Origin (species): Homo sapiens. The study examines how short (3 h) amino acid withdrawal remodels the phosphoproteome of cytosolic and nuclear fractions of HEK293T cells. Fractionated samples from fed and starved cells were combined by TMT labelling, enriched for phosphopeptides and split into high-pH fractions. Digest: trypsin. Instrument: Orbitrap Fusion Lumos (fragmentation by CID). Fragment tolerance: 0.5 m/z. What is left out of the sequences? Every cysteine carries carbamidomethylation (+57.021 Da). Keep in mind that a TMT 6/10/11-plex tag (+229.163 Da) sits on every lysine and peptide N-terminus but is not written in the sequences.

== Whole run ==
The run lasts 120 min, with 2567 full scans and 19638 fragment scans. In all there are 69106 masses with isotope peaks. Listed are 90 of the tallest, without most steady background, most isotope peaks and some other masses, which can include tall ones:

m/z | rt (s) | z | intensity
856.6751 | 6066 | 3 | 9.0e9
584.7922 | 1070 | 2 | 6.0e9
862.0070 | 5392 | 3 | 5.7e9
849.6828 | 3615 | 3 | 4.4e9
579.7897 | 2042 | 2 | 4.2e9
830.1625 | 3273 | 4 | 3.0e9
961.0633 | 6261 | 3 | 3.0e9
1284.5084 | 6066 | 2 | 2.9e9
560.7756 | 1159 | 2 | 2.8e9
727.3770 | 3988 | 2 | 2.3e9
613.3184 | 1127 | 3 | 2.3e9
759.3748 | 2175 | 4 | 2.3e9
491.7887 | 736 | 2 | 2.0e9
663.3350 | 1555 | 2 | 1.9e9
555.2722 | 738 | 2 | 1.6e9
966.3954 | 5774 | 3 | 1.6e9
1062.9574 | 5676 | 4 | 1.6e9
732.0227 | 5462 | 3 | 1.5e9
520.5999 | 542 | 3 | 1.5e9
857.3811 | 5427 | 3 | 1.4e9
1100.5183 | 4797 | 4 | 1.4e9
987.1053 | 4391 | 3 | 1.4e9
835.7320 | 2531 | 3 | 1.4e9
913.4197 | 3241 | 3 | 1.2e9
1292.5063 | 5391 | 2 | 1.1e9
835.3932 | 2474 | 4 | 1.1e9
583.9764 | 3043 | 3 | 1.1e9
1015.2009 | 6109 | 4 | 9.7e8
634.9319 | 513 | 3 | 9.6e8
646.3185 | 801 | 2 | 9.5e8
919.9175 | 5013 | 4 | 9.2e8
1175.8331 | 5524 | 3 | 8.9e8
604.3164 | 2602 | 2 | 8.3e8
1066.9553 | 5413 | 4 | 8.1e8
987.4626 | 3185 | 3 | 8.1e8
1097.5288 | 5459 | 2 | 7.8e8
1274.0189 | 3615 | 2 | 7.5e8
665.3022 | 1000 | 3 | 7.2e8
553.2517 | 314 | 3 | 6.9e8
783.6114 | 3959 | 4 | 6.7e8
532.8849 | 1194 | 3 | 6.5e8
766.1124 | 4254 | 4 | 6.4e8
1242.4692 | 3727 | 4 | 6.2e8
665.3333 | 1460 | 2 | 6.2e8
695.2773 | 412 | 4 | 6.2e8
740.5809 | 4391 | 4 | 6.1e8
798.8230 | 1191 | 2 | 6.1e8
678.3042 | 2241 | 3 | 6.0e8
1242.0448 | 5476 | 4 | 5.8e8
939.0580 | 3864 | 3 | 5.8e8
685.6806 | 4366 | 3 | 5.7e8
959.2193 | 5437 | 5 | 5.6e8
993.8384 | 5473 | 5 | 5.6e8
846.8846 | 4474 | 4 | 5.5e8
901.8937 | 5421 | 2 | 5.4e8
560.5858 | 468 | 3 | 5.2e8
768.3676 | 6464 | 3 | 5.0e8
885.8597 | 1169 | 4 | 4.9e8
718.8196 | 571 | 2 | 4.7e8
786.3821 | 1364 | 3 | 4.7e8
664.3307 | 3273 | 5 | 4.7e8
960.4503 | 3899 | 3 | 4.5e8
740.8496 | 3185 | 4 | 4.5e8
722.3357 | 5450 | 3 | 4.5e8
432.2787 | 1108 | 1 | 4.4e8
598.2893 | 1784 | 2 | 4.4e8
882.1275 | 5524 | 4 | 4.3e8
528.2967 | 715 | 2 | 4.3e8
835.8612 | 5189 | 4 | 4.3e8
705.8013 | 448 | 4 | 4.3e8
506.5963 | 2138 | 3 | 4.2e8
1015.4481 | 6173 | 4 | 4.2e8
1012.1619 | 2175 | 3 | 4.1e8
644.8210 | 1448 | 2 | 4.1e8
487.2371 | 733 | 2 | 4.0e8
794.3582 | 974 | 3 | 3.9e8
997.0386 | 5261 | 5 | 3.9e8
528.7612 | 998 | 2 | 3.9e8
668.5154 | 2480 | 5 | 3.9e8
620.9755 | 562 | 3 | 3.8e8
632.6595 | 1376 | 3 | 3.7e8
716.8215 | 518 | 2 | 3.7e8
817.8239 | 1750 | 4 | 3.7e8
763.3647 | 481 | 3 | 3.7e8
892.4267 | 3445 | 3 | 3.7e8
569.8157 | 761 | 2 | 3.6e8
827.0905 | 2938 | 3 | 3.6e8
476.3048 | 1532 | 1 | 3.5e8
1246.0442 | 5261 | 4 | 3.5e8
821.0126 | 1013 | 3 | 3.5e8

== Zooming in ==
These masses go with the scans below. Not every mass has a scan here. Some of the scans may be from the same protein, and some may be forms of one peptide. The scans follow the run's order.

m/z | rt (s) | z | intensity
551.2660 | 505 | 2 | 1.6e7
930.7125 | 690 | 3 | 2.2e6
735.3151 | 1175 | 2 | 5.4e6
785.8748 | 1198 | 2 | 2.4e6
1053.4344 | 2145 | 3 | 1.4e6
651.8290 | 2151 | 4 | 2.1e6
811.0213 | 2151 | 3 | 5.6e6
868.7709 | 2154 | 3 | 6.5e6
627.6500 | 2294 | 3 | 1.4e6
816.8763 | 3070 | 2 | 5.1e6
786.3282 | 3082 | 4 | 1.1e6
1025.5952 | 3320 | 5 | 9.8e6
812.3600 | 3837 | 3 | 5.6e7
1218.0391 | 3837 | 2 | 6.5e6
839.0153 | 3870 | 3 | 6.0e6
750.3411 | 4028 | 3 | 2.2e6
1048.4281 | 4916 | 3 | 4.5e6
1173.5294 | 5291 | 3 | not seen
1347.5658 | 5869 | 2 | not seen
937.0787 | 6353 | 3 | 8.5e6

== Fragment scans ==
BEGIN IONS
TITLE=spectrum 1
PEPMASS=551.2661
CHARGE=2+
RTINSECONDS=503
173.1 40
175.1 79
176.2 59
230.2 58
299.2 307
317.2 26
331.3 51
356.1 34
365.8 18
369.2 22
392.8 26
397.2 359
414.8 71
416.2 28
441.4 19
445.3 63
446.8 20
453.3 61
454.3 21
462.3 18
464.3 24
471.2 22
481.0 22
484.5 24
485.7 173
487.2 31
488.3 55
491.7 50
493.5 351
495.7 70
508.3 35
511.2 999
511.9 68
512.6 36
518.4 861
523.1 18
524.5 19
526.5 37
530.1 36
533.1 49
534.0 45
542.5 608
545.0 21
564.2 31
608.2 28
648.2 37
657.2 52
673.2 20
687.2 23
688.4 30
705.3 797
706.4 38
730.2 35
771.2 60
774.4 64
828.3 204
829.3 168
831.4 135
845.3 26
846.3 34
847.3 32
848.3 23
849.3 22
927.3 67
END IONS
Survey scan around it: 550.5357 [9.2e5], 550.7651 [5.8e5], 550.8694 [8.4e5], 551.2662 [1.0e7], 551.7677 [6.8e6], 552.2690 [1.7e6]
Annotation: {"705.3": "y6", "542.5": "precursor-H2O++", "397.2": "b1", "828.3": "b5", "175.1": "y1", "927.3": "b6", "445.3": "y4", "771.2": "b4", "657.2": "b3", "331.3": "y3", "706.4": "y6 iso1", "730.2": "b5-H3PO4", "688.4": "y6-NH3", "608.2": "y5", "369.2": "a1", "673.2": "b4-H3PO4"}
Suggested sequence: S(+79.97)PYNGVR, 0.99

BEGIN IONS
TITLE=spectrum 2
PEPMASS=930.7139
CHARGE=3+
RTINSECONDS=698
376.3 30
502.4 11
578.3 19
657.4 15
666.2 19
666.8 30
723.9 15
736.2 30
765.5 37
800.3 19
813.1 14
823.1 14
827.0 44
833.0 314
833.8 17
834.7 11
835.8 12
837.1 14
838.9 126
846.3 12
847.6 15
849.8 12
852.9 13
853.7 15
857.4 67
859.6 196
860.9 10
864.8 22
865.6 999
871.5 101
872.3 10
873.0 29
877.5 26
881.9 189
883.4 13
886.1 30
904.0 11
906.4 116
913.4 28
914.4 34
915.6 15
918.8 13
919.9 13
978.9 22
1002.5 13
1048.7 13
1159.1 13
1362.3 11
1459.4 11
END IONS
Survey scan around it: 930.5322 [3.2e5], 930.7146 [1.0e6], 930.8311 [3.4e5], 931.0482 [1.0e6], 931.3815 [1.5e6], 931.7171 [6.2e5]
Annotation: {"865.6": "y6", "871.5": "y13++", "914.4": "b13-H3PO4++", "736.2": "y5", "886.1": "b12-H2O++", "376.3": "y1", "666.8": "y10++", "913.4": "y14-H3PO4++", "978.9": "b14-H3PO4++"}
Suggested sequence: QRGS(+79.97)ET(+79.97)DT(+79.97)DSEIHESASDK, 0.50; or QRGS(+79.97)ET(+79.97)DTDS(+79.97)EIHESASDK, 0.35
The fragments leave the site open.

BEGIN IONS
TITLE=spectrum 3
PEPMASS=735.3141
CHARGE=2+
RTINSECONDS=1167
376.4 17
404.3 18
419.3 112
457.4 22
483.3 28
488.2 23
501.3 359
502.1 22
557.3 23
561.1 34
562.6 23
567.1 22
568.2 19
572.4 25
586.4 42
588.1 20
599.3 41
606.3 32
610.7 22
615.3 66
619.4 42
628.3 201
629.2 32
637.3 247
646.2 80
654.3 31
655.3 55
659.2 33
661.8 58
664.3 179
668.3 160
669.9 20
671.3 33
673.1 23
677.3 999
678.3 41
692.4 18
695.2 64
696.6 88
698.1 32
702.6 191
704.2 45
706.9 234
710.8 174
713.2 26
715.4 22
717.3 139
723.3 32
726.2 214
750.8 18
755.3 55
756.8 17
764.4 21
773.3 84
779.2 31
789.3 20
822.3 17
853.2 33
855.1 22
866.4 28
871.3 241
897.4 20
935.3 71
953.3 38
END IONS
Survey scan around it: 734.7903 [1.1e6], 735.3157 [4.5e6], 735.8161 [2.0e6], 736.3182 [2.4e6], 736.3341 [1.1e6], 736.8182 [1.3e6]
Annotation: {"501.3": "b3-H3PO4", "871.3": "y7", "726.2": "precursor-H2O++", "668.3": "a4", "419.3": "y3", "696.6": "b4", "773.3": "y7-H3PO4", "655.3": "y5-H2O", "586.4": "y4", "599.3": "b3", "866.4": "b6-H2O", "488.2": "y4-H3PO4"}
Suggested sequence: STT(+79.97)PTSS(+79.97)PFR, 0.45; or S(+79.97)TTPTSS(+79.97)PFR, 0.30; or ST(+79.97)TPTSS(+79.97)PFR, 0.15
The fragments leave the site open.

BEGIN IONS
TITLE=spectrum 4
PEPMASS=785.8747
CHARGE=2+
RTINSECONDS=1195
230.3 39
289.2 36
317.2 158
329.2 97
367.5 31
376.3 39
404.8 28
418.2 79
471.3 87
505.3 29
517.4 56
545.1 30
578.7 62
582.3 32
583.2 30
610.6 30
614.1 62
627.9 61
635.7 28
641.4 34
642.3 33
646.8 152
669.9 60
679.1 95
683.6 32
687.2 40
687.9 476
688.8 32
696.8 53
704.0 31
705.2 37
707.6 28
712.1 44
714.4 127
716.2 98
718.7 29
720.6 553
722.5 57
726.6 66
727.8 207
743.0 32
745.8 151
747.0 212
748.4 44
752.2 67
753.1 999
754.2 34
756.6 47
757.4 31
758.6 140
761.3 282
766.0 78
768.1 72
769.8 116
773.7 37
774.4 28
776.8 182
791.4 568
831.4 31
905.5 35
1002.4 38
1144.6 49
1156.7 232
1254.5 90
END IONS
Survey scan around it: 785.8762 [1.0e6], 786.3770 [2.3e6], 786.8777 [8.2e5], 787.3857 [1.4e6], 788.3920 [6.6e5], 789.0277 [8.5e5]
Annotation: {"1156.7": "y12-H3PO4", "776.8": "precursor-H2O++", "317.2": "b1", "329.2": "y3", "1254.5": "y12", "471.3": "b3", "627.9": "y12++", "1144.6": "b10-H3PO4", "1002.4": "y10-H3PO4", "289.2": "a1", "905.5": "y9-H3PO4", "831.4": "b7-H3PO4", "545.1": "y5", "404.8": "y8-H3PO4++"}
Suggested sequence: SPGPPS(+79.97)PPSEGPR, 0.60; or SPGPPSPPS(+79.97)EGPR, 0.30
The fragments leave the site open.

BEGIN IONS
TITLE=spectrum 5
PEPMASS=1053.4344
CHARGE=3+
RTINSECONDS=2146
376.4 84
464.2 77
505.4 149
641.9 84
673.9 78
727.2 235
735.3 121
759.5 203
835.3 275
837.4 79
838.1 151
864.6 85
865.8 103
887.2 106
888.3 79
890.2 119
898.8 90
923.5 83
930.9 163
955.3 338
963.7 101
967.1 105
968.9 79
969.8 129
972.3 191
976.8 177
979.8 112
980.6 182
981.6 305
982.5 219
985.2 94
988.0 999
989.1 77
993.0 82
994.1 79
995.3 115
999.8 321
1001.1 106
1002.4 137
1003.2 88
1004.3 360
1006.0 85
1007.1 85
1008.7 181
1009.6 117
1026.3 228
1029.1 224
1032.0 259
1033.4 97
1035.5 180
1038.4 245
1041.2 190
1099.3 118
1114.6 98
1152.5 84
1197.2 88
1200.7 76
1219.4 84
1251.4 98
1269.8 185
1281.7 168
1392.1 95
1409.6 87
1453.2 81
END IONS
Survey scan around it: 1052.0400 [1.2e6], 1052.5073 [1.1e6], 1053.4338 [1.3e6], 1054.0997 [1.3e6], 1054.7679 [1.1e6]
Annotation: {"1004.3": "y14++", "955.3": "y14-H3PO4++", "981.6": "b15++", "1038.4": "b16++", "727.2": "b11++", "1281.7": "b9", "505.4": "y2", "735.3": "y4", "1392.1": "b21++ or y21-H2O++", "1409.6": "y9-H2O", "1152.5": "b8", "1219.4": "y18++ or y19-H3PO4++", "376.4": "y1", "1200.7": "y8-H3PO4"}
Suggested sequence: QQHVISTEEGDM(+15.99)METNS(+79.97)T(+79.97)DDEK, 0.55; or QQHVISTEEGDMM(+15.99)ETNS(+79.97)T(+79.97)DDEK, 0.40
The fragments leave the site open.

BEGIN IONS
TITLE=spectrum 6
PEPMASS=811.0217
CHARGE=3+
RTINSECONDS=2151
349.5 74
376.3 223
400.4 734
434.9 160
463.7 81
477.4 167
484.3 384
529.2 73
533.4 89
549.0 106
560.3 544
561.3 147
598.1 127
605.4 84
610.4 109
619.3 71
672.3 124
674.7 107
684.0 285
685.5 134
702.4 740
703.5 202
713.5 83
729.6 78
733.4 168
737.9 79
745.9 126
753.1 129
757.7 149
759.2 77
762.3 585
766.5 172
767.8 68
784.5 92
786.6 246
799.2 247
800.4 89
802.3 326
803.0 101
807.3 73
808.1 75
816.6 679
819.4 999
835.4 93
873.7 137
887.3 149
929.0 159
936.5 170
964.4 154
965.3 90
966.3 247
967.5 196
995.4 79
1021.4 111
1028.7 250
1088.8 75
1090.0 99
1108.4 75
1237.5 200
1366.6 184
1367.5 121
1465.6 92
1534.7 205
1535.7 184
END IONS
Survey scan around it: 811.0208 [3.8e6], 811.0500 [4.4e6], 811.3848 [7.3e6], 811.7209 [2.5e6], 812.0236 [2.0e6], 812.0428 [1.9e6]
Annotation: -
Suggested sequence: none found

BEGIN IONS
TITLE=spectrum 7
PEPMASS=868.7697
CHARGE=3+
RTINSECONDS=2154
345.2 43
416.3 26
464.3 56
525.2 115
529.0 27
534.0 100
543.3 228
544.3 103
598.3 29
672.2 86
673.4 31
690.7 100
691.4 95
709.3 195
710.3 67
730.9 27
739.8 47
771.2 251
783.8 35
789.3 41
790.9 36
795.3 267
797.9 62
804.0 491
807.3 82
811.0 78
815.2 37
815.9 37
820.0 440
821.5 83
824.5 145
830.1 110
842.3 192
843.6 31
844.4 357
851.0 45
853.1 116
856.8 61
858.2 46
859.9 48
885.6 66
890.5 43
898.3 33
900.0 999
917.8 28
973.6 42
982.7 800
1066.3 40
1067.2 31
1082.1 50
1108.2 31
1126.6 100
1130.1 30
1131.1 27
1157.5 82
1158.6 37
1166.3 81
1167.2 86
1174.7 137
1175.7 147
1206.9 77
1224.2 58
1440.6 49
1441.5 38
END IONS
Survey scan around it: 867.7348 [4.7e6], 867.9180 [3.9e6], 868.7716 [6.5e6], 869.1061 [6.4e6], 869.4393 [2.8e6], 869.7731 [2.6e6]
Annotation: {"982.7": "b14-H3PO4++", "804.0": "y13-H3PO4++ or y12++", "795.3": "y12-H2O++", "771.2": "b5", "543.3": "y5", "709.3": "y7-H3PO4", "853.1": "y13++", "525.2": "y5-H2O", "534.0": "y8-H3PO4++", "690.7": "y11-H3PO4++", "1126.6": "b8", "672.2": "b4", "1157.5": "b17-NH3++ or b17-H2O++", "807.3": "y7", "1166.3": "b17++", "1440.6": "b11", "739.8": "y11++", "345.2": "b1", "789.3": "y7-H2O", "1441.5": "b11 iso1", "673.4": "b4 iso1", "598.3": "y9-H3PO4++", "416.3": "b2"}
Suggested sequence: DAQQVEPEGQEKPS(+79.97)PATVR, 0.98

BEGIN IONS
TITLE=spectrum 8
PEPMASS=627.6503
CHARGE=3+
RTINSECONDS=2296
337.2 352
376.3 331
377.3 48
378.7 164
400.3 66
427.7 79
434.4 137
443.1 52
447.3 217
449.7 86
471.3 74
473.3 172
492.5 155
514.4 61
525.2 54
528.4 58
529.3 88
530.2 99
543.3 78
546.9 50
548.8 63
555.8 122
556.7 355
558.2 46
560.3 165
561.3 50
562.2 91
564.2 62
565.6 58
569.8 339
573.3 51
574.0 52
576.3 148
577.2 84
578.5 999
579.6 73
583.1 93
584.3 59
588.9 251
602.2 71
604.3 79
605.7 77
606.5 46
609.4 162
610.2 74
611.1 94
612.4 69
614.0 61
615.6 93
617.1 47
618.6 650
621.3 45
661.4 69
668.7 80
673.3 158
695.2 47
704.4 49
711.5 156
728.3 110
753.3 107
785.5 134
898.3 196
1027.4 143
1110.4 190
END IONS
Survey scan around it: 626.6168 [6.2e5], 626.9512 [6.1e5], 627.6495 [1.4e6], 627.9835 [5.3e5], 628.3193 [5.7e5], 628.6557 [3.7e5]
Annotation: {"337.2": "y4++", "376.3": "y1", "447.3": "y2", "898.3": "b7", "1110.4": "b9-H3PO4", "560.3": "b3", "378.7": "y5-H3PO4++", "673.3": "y4", "492.5": "y6++", "576.3": "y3", "1027.4": "b8", "785.5": "b6", "555.8": "b9-H3PO4++", "728.3": "b5", "753.3": "b12++", "449.7": "b7++", "668.7": "b11-H3PO4++", "427.7": "y5++", "543.3": "b3-NH3", "661.4": "y10++", "612.4": "y10-H3PO4++", "548.8": "y7++", "514.4": "b8++", "528.4": "y8-H3PO4++", "443.1": "y6-H3PO4++", "561.3": "b3 iso1", "704.4": "b12-H3PO4++", "377.3": "y1 iso1", "558.2": "y3-H2O"}
Suggested sequence: NSEPAGLET(+79.97)PEAK, 0.99

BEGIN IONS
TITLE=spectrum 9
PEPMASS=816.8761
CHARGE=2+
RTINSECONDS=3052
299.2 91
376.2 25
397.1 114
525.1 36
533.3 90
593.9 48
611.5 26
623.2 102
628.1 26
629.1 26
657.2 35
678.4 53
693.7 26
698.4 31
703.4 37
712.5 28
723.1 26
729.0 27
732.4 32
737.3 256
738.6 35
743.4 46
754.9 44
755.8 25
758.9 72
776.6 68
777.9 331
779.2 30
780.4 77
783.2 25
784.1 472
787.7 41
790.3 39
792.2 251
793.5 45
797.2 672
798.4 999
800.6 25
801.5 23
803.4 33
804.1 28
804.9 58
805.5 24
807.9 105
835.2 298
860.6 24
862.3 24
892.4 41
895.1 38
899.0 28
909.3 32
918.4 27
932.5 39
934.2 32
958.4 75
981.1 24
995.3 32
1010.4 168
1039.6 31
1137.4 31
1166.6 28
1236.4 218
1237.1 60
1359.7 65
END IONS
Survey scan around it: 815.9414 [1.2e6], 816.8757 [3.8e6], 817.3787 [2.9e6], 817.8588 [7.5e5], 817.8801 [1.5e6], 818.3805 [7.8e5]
Annotation: {"798.4": "y6", "835.2": "b5", "737.3": "b5-H3PO4", "1236.4": "y10", "1010.4": "y8", "397.1": "b1", "807.9": "precursor-H2O++", "623.2": "b3", "780.4": "y6-H2O", "932.5": "b6", "525.1": "b3-H3PO4"}
Suggested sequence: S(+79.97)PEPDPYLSYR, 0.90

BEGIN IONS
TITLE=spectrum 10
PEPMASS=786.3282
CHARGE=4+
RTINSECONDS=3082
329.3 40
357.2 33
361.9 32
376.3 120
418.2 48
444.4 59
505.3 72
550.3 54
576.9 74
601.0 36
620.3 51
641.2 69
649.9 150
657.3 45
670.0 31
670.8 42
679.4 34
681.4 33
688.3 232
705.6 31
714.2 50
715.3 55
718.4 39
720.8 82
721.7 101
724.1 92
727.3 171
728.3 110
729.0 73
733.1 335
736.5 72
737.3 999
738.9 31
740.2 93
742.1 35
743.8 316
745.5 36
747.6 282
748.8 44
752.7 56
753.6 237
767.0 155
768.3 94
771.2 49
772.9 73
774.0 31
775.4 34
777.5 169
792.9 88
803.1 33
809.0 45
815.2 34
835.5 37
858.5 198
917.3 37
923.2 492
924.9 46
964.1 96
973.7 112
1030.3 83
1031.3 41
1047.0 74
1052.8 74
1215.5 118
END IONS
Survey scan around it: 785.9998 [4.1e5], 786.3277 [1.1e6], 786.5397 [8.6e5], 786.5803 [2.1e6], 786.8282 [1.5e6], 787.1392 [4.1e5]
Annotation: {"923.2": "b14++", "858.5": "b13++", "727.3": "b11++", "649.9": "y8++", "376.3": "y1", "973.7": "b15++", "792.9": "b12++", "1030.3": "b16++", "576.9": "b8++", "505.3": "y2", "550.3": "y7-H3PO4++", "620.3": "y3", "835.5": "b5"}
Suggested sequence: QQHVISTEEGDMMETNS(+79.97)T(+79.97)DDEK, 0.70; or QQHVISTEEGDMMET(+79.97)NS(+79.97)TDDEK, 0.20; or QQHVISTEEGDMMET(+79.97)NST(+79.97)DDEK, 0.10
The fragments leave the site open.

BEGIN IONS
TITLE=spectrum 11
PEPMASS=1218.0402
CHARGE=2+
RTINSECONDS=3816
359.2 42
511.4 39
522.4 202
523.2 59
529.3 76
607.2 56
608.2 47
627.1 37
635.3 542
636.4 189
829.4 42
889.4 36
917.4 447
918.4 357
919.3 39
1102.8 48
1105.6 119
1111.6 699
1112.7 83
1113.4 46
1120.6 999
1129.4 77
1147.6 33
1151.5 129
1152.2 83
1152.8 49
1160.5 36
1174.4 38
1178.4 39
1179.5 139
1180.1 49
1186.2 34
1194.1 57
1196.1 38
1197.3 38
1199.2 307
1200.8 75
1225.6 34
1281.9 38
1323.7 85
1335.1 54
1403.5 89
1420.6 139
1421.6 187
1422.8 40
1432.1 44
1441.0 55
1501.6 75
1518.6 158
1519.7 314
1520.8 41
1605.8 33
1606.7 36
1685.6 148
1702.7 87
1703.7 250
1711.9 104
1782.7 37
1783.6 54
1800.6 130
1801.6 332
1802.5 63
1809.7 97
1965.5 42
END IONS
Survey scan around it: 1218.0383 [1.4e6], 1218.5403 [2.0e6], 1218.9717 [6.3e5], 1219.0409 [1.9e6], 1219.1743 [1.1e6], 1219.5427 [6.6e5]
Annotation: {"1111.6": "b8", "635.3": "b3", "917.4": "b6", "1519.7": "b11", "1703.7": "y15", "522.4": "b2", "636.4": "b3 iso1", "1421.6": "y12 or b11-H3PO4", "1518.6": "y13", "1685.6": "y15-H2O", "1420.6": "y13-H3PO4", "1800.6": "y16", "1403.5": "y12-H2O", "1702.7": "y16-H3PO4", "1323.7": "y12-H3PO4", "1112.7": "b8 iso1", "529.3": "y5-H3PO4", "607.2": "a3", "1783.6": "y16-NH3", "829.4": "y7", "359.2": "b1", "1520.8": "b11 iso1", "627.1": "y5", "1782.7": "y16-H2O", "1606.7": "b12", "889.4": "a6", "1605.8": "y15-H3PO4"}
Suggested sequence: EYIPGQPPLS(+79.97)QSSDSS(+79.97)PTR, 0.50; or EYIPGQPPLSQS(+79.97)SDSS(+79.97)PTR, 0.20; or EYIPGQPPLS(+79.97)QSSDS(+79.97)SPTR, 0.10; or EYIPGQPPLS(+79.97)QSSDSSPT(+79.97)R, 0.05; or none of these, 0.15
The fragments leave the site open.

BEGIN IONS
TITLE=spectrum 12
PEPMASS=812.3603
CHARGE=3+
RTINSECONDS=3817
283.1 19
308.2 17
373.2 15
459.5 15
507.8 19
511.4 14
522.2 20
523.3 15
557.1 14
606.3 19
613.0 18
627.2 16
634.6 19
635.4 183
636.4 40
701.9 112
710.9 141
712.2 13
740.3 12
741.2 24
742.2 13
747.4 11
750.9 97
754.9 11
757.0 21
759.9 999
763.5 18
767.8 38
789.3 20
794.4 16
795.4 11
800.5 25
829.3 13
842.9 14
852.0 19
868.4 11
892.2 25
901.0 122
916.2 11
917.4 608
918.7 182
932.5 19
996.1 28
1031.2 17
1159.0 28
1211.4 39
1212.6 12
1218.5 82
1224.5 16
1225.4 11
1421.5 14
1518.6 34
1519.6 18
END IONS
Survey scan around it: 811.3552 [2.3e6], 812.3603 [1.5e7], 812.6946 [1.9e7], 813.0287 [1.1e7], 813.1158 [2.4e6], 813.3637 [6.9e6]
Annotation: {"759.9": "y13++", "917.4": "b6", "635.4": "b3", "710.9": "y13-H3PO4++", "901.0": "y16++", "750.9": "y13-H2O++", "636.4": "b3 iso1", "1211.4": "y10", "1518.6": "y13", "789.3": "b5", "1212.6": "y10 iso1"}
Suggested sequence: EYIPGQPPLS(+79.97)QSSDSS(+79.97)PTR, 0.55; or EYIPGQPPLSQS(+79.97)SDSS(+79.97)PTR, 0.20; or EYIPGQPPLS(+79.97)QSSDS(+79.97)SPTR, 0.10
The fragments leave the site open.

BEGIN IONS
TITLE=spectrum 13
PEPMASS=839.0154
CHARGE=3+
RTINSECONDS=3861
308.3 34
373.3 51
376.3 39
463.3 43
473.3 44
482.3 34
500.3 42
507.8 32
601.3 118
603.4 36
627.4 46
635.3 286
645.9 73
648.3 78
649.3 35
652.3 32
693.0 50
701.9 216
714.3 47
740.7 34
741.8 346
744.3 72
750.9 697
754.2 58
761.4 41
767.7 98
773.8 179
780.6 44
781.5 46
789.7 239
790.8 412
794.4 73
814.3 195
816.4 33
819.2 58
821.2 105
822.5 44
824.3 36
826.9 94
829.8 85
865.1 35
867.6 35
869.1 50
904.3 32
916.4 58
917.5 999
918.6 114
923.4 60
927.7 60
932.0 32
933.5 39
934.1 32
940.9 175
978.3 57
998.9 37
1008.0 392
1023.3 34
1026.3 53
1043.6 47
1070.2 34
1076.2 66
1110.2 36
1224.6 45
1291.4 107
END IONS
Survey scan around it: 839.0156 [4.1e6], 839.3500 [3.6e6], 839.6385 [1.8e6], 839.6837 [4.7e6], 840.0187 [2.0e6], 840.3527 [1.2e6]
Annotation: {"917.5": "b6", "750.9": "y13-H3PO4++", "790.8": "y13-H2O++", "635.3": "b3", "940.9": "y16++", "918.6": "b6 iso1", "1291.4": "y10", "1076.2": "y8", "978.3": "y8-H3PO4", "373.3": "y3", "1224.6": "b9", "761.4": "a5"}
Suggested sequence: EYIPGQPPLSQSS(+79.97)DS(+79.97)S(+79.97)PTR, 0.20; or EYIPGQPPLSQS(+79.97)S(+79.97)DSS(+79.97)PTR, 0.15; or EYIPGQPPLSQS(+79.97)SDS(+79.97)S(+79.97)PTR, 0.15; or EYIPGQPPLS(+79.97)QS(+79.97)SDSS(+79.97)PTR, 0.10; or none of these, 0.40
The fragments leave the site open.

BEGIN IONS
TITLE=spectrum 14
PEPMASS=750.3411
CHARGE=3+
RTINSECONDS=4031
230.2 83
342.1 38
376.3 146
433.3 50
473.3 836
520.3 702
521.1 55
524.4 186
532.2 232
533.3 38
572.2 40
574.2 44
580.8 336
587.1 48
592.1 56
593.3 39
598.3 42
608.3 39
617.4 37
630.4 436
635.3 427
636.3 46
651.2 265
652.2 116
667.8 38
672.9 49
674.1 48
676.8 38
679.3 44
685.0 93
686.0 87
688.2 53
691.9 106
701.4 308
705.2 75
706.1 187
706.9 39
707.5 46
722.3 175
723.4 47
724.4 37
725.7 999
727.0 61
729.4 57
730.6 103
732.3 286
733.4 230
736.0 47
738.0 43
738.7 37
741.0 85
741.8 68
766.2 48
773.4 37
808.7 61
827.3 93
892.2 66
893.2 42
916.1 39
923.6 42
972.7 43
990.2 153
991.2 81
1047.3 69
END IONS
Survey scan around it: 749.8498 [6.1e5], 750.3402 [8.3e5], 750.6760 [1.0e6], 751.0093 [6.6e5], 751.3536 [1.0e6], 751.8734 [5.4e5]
Annotation: {"630.4": "b9++", "580.8": "b8++", "532.2": "y4", "706.1": "b4", "524.4": "b7++", "990.2": "y7", "827.3": "y6", "991.2": "y7 iso1", "1047.3": "b7", "892.2": "y7-H3PO4", "729.4": "y6-H3PO4", "688.2": "b4-H2O", "893.2": "y7-H3PO4 iso1", "923.6": "b14-H3PO4++", "533.3": "y4 iso1"}
Suggested sequence: AYNQPEDLVYS(+79.97)QPEMR, 0.90

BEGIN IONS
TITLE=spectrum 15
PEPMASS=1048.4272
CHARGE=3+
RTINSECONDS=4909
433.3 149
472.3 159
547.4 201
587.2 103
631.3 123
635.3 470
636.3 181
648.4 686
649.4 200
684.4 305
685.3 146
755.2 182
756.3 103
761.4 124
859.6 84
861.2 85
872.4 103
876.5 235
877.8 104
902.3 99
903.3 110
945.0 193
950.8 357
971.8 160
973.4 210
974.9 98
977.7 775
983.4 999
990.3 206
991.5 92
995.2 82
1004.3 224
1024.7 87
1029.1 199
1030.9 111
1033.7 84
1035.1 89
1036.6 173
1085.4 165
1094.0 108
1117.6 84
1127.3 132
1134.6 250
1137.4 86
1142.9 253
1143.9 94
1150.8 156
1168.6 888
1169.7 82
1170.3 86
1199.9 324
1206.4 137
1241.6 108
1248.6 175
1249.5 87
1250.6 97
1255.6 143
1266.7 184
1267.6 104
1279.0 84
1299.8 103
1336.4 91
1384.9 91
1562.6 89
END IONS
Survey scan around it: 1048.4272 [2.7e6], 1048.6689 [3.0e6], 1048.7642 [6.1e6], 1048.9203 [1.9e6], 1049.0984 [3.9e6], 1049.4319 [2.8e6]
Annotation: {"648.4": "y4", "635.3": "b3", "1199.9": "b17-H3PO4++", "1142.9": "b16-H3PO4++", "1134.6": "b15++", "876.5": "y6", "1004.3": "y14++ or y7", "547.4": "y3", "649.4": "y4 iso1", "1266.7": "b8", "636.3": "b3 iso1", "1248.6": "b17++ or b8-H2O", "1085.4": "b15-H3PO4++", "472.3": "b2", "433.3": "y2", "1206.4": "y17++", "761.4": "y5", "631.3": "y4-NH3", "1267.6": "b8 iso1", "1336.4": "y19++", "1562.6": "b10", "1137.4": "b7", "859.6": "y6-NH3"}
Suggested sequence: ELYPEEFET(+79.97)DS(+79.97)S(+79.97)DQQDITNGK, 0.85; or none of these, 0.15

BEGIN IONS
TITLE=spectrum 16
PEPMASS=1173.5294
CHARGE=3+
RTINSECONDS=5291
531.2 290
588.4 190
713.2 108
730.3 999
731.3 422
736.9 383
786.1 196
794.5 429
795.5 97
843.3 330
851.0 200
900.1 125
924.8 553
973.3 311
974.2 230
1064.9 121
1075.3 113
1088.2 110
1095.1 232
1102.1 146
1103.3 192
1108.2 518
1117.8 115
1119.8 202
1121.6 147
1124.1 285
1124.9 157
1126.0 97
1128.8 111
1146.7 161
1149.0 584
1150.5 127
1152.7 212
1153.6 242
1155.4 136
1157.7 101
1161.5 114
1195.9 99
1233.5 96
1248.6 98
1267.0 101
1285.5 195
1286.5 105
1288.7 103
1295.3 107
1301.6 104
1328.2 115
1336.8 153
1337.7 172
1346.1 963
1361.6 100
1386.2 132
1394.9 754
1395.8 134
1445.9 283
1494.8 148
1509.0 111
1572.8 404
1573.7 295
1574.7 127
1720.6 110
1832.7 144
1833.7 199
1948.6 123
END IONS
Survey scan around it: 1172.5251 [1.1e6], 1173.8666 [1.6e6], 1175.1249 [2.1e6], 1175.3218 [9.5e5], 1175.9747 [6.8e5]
Annotation: {"730.3": "y7", "1346.1": "b20-H3PO4++", "1394.9": "b20++", "924.8": "b13-H3PO4++", "794.5": "b11-H3PO4++", "731.3": "y7 iso1", "1572.8": "b24++", "736.9": "b10-H3PO4++", "843.3": "b11++", "973.3": "b13++ or y23+++", "531.2": "b3", "1445.9": "y24-H3PO4++", "1095.1": "b16-H3PO4++", "851.0": "b12-H3PO4++", "1833.7": "y16", "786.1": "b10++", "1103.3": "y10", "588.4": "b7++", "1337.7": "b19++", "1494.8": "y24++", "1386.2": "b20-H2O++", "900.1": "b12++", "1720.6": "y15", "1288.7": "b19-H3PO4++", "1361.6": "y12"}
Suggested sequence: EGDATKDS(+79.97)LDDLFPN(+0.98)EEEEDPSNGLSR, 0.80; or EGDATKDS(+79.97)LDDLFPNEEEEDPSNGLSR as its M+1 isotope, 0.05
Deamidation and a 13C precursor both add about 1 Da.

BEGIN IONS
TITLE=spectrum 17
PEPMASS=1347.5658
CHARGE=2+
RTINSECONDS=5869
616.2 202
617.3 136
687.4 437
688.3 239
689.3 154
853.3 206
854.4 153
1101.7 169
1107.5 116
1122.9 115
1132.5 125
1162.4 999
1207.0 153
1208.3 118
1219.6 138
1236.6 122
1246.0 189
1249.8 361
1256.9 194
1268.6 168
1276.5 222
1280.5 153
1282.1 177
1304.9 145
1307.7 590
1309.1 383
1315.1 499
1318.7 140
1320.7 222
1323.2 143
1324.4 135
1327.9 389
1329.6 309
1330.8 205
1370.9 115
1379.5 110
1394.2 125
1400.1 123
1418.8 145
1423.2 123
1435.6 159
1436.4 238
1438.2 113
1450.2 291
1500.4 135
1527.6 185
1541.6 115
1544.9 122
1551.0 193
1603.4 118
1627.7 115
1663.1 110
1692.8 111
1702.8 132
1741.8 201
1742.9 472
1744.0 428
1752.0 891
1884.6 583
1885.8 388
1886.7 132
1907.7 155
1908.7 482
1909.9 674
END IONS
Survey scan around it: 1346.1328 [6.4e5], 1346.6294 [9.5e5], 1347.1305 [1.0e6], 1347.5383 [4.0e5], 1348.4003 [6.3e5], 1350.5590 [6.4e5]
Annotation: -
Suggested sequence: unassigned

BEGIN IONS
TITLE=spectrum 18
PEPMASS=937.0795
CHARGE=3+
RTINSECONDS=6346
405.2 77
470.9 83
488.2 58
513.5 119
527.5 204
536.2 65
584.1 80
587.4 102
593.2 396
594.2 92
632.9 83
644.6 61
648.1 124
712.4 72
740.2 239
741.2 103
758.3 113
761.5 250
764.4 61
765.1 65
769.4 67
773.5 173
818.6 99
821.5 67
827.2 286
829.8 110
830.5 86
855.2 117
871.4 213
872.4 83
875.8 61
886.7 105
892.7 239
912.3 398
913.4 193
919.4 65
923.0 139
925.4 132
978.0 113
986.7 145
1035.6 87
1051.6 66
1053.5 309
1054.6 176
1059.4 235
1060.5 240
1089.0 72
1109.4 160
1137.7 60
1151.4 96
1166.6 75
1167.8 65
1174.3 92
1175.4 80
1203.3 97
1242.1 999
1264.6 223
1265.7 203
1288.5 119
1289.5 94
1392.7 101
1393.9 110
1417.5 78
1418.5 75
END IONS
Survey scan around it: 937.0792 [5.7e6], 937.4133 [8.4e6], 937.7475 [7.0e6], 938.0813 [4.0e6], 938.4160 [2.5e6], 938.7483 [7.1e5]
Annotation: {"912.3": "y8", "593.2": "y5", "1053.5": "b8-H3PO4", "827.2": "b13-H3PO4++", "761.5": "b11++", "740.2": "y6", "1059.4": "y9", "1264.6": "b9", "871.4": "b6", "1265.7": "b9 iso1", "913.4": "y8 iso1", "1054.6": "b8-H3PO4 iso1", "773.5": "y13++", "1109.4": "b17++", "986.7": "b16-H3PO4++", "1288.5": "y11", "855.2": "y7", "758.3": "b5", "978.0": "b15++", "829.8": "y14++", "886.7": "y15++", "741.2": "y6 iso1", "587.4": "b3", "1392.7": "b10", "818.6": "b12++", "1151.4": "b8", "1289.5": "y11 iso1", "1174.3": "y10", "594.2": "y5 iso1", "1035.6": "b16++", "632.9": "b9++", "872.4": "b6 iso1", "1175.4": "y10 iso1", "1417.5": "y12", "405.2": "y3", "1418.5": "y12 iso1", "1166.6": "b9-H3PO4", "712.4": "b11-H3PO4++", "769.4": "b12-H3PO4++", "536.2": "y4", "764.4": "y13-H2O++", "875.8": "b13++", "644.6": "y11++", "1137.7": "b18++", "488.2": "b2"}
Suggested sequence: EEVGNIS(+79.97)ILQENDFGDFGMDDR, 0.99

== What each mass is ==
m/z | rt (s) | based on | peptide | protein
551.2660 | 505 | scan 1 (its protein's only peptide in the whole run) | S(+79.97)PYNGVR | CCNL1 (rests on one peptide)
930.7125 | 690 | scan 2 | QRGS(+79.97)ET(+79.97)DT(+79.97)DSEIHESASDK (site uncertain) | PRRC2C
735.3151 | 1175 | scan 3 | STT(+79.97)PTSS(+79.97)PFR (site uncertain) | PRRC2C
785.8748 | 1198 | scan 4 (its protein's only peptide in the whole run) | SPGPPS(+79.97)PPSEGPR (site uncertain) | ESPNL (rests on one peptide)
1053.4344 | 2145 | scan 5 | QQHVISTEEGDM(+15.99)METNS(+79.97)T(+79.97)DDEK (site uncertain) | SAP130
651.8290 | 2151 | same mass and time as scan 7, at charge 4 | DAQQVEPEGQEKPS(+79.97)PATVR | PRRC2C
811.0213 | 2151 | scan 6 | unknown | -
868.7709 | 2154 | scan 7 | DAQQVEPEGQEKPS(+79.97)PATVR | PRRC2C
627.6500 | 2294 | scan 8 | NSEPAGLET(+79.97)PEAK | EPRS1
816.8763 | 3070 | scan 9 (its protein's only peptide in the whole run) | S(+79.97)PEPDPYLSYR | CLK3 (rests on one peptide)
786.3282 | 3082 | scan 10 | QQHVISTEEGDMMETNS(+79.97)T(+79.97)DDEK (site uncertain) | SAP130
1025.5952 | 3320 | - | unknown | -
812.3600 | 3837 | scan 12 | EYIPGQPPLS(+79.97)QSSDSS(+79.97)PTR (site uncertain) | EPRS1
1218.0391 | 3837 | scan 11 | EYIPGQPPLS(+79.97)QSSDSS(+79.97)PTR (site uncertain) | EPRS1
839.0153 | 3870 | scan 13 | EYIPGQPPLSQSS(+79.97)DS(+79.97)S(+79.97)PTR (only a guess) | EPRS1, if the peptide is right
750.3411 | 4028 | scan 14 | AYNQPEDLVYS(+79.97)QPEMR | PTPN14
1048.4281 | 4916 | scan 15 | ELYPEEFET(+79.97)DS(+79.97)S(+79.97)DQQDITNGK | NKAPD1
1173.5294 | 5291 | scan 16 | EGDATKDS(+79.97)LDDLFPN(+0.98)EEEEDPSNGLSR (uncertain) | KLC4
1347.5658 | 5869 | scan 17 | unknown | -
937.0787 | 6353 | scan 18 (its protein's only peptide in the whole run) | EEVGNIS(+79.97)ILQENDFGDFGMDDR | RAD21 (rests on one peptide)

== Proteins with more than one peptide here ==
- Scans 2, 3 and 7: 3 peptides of Protein PRRC2C (PRRC2C, Q9Y520). These scans cover residues 1260-1278, 2130-2148 and 2680-2689 of its 2896 residues.
- Scans 8, 11 and 12: 2 peptides of Bifunctional glutamate/proline--tRNA ligase (EPRS1, P07814). These scans cover residues 871-902 of its 1512 residues. Scan 13 may belong here too.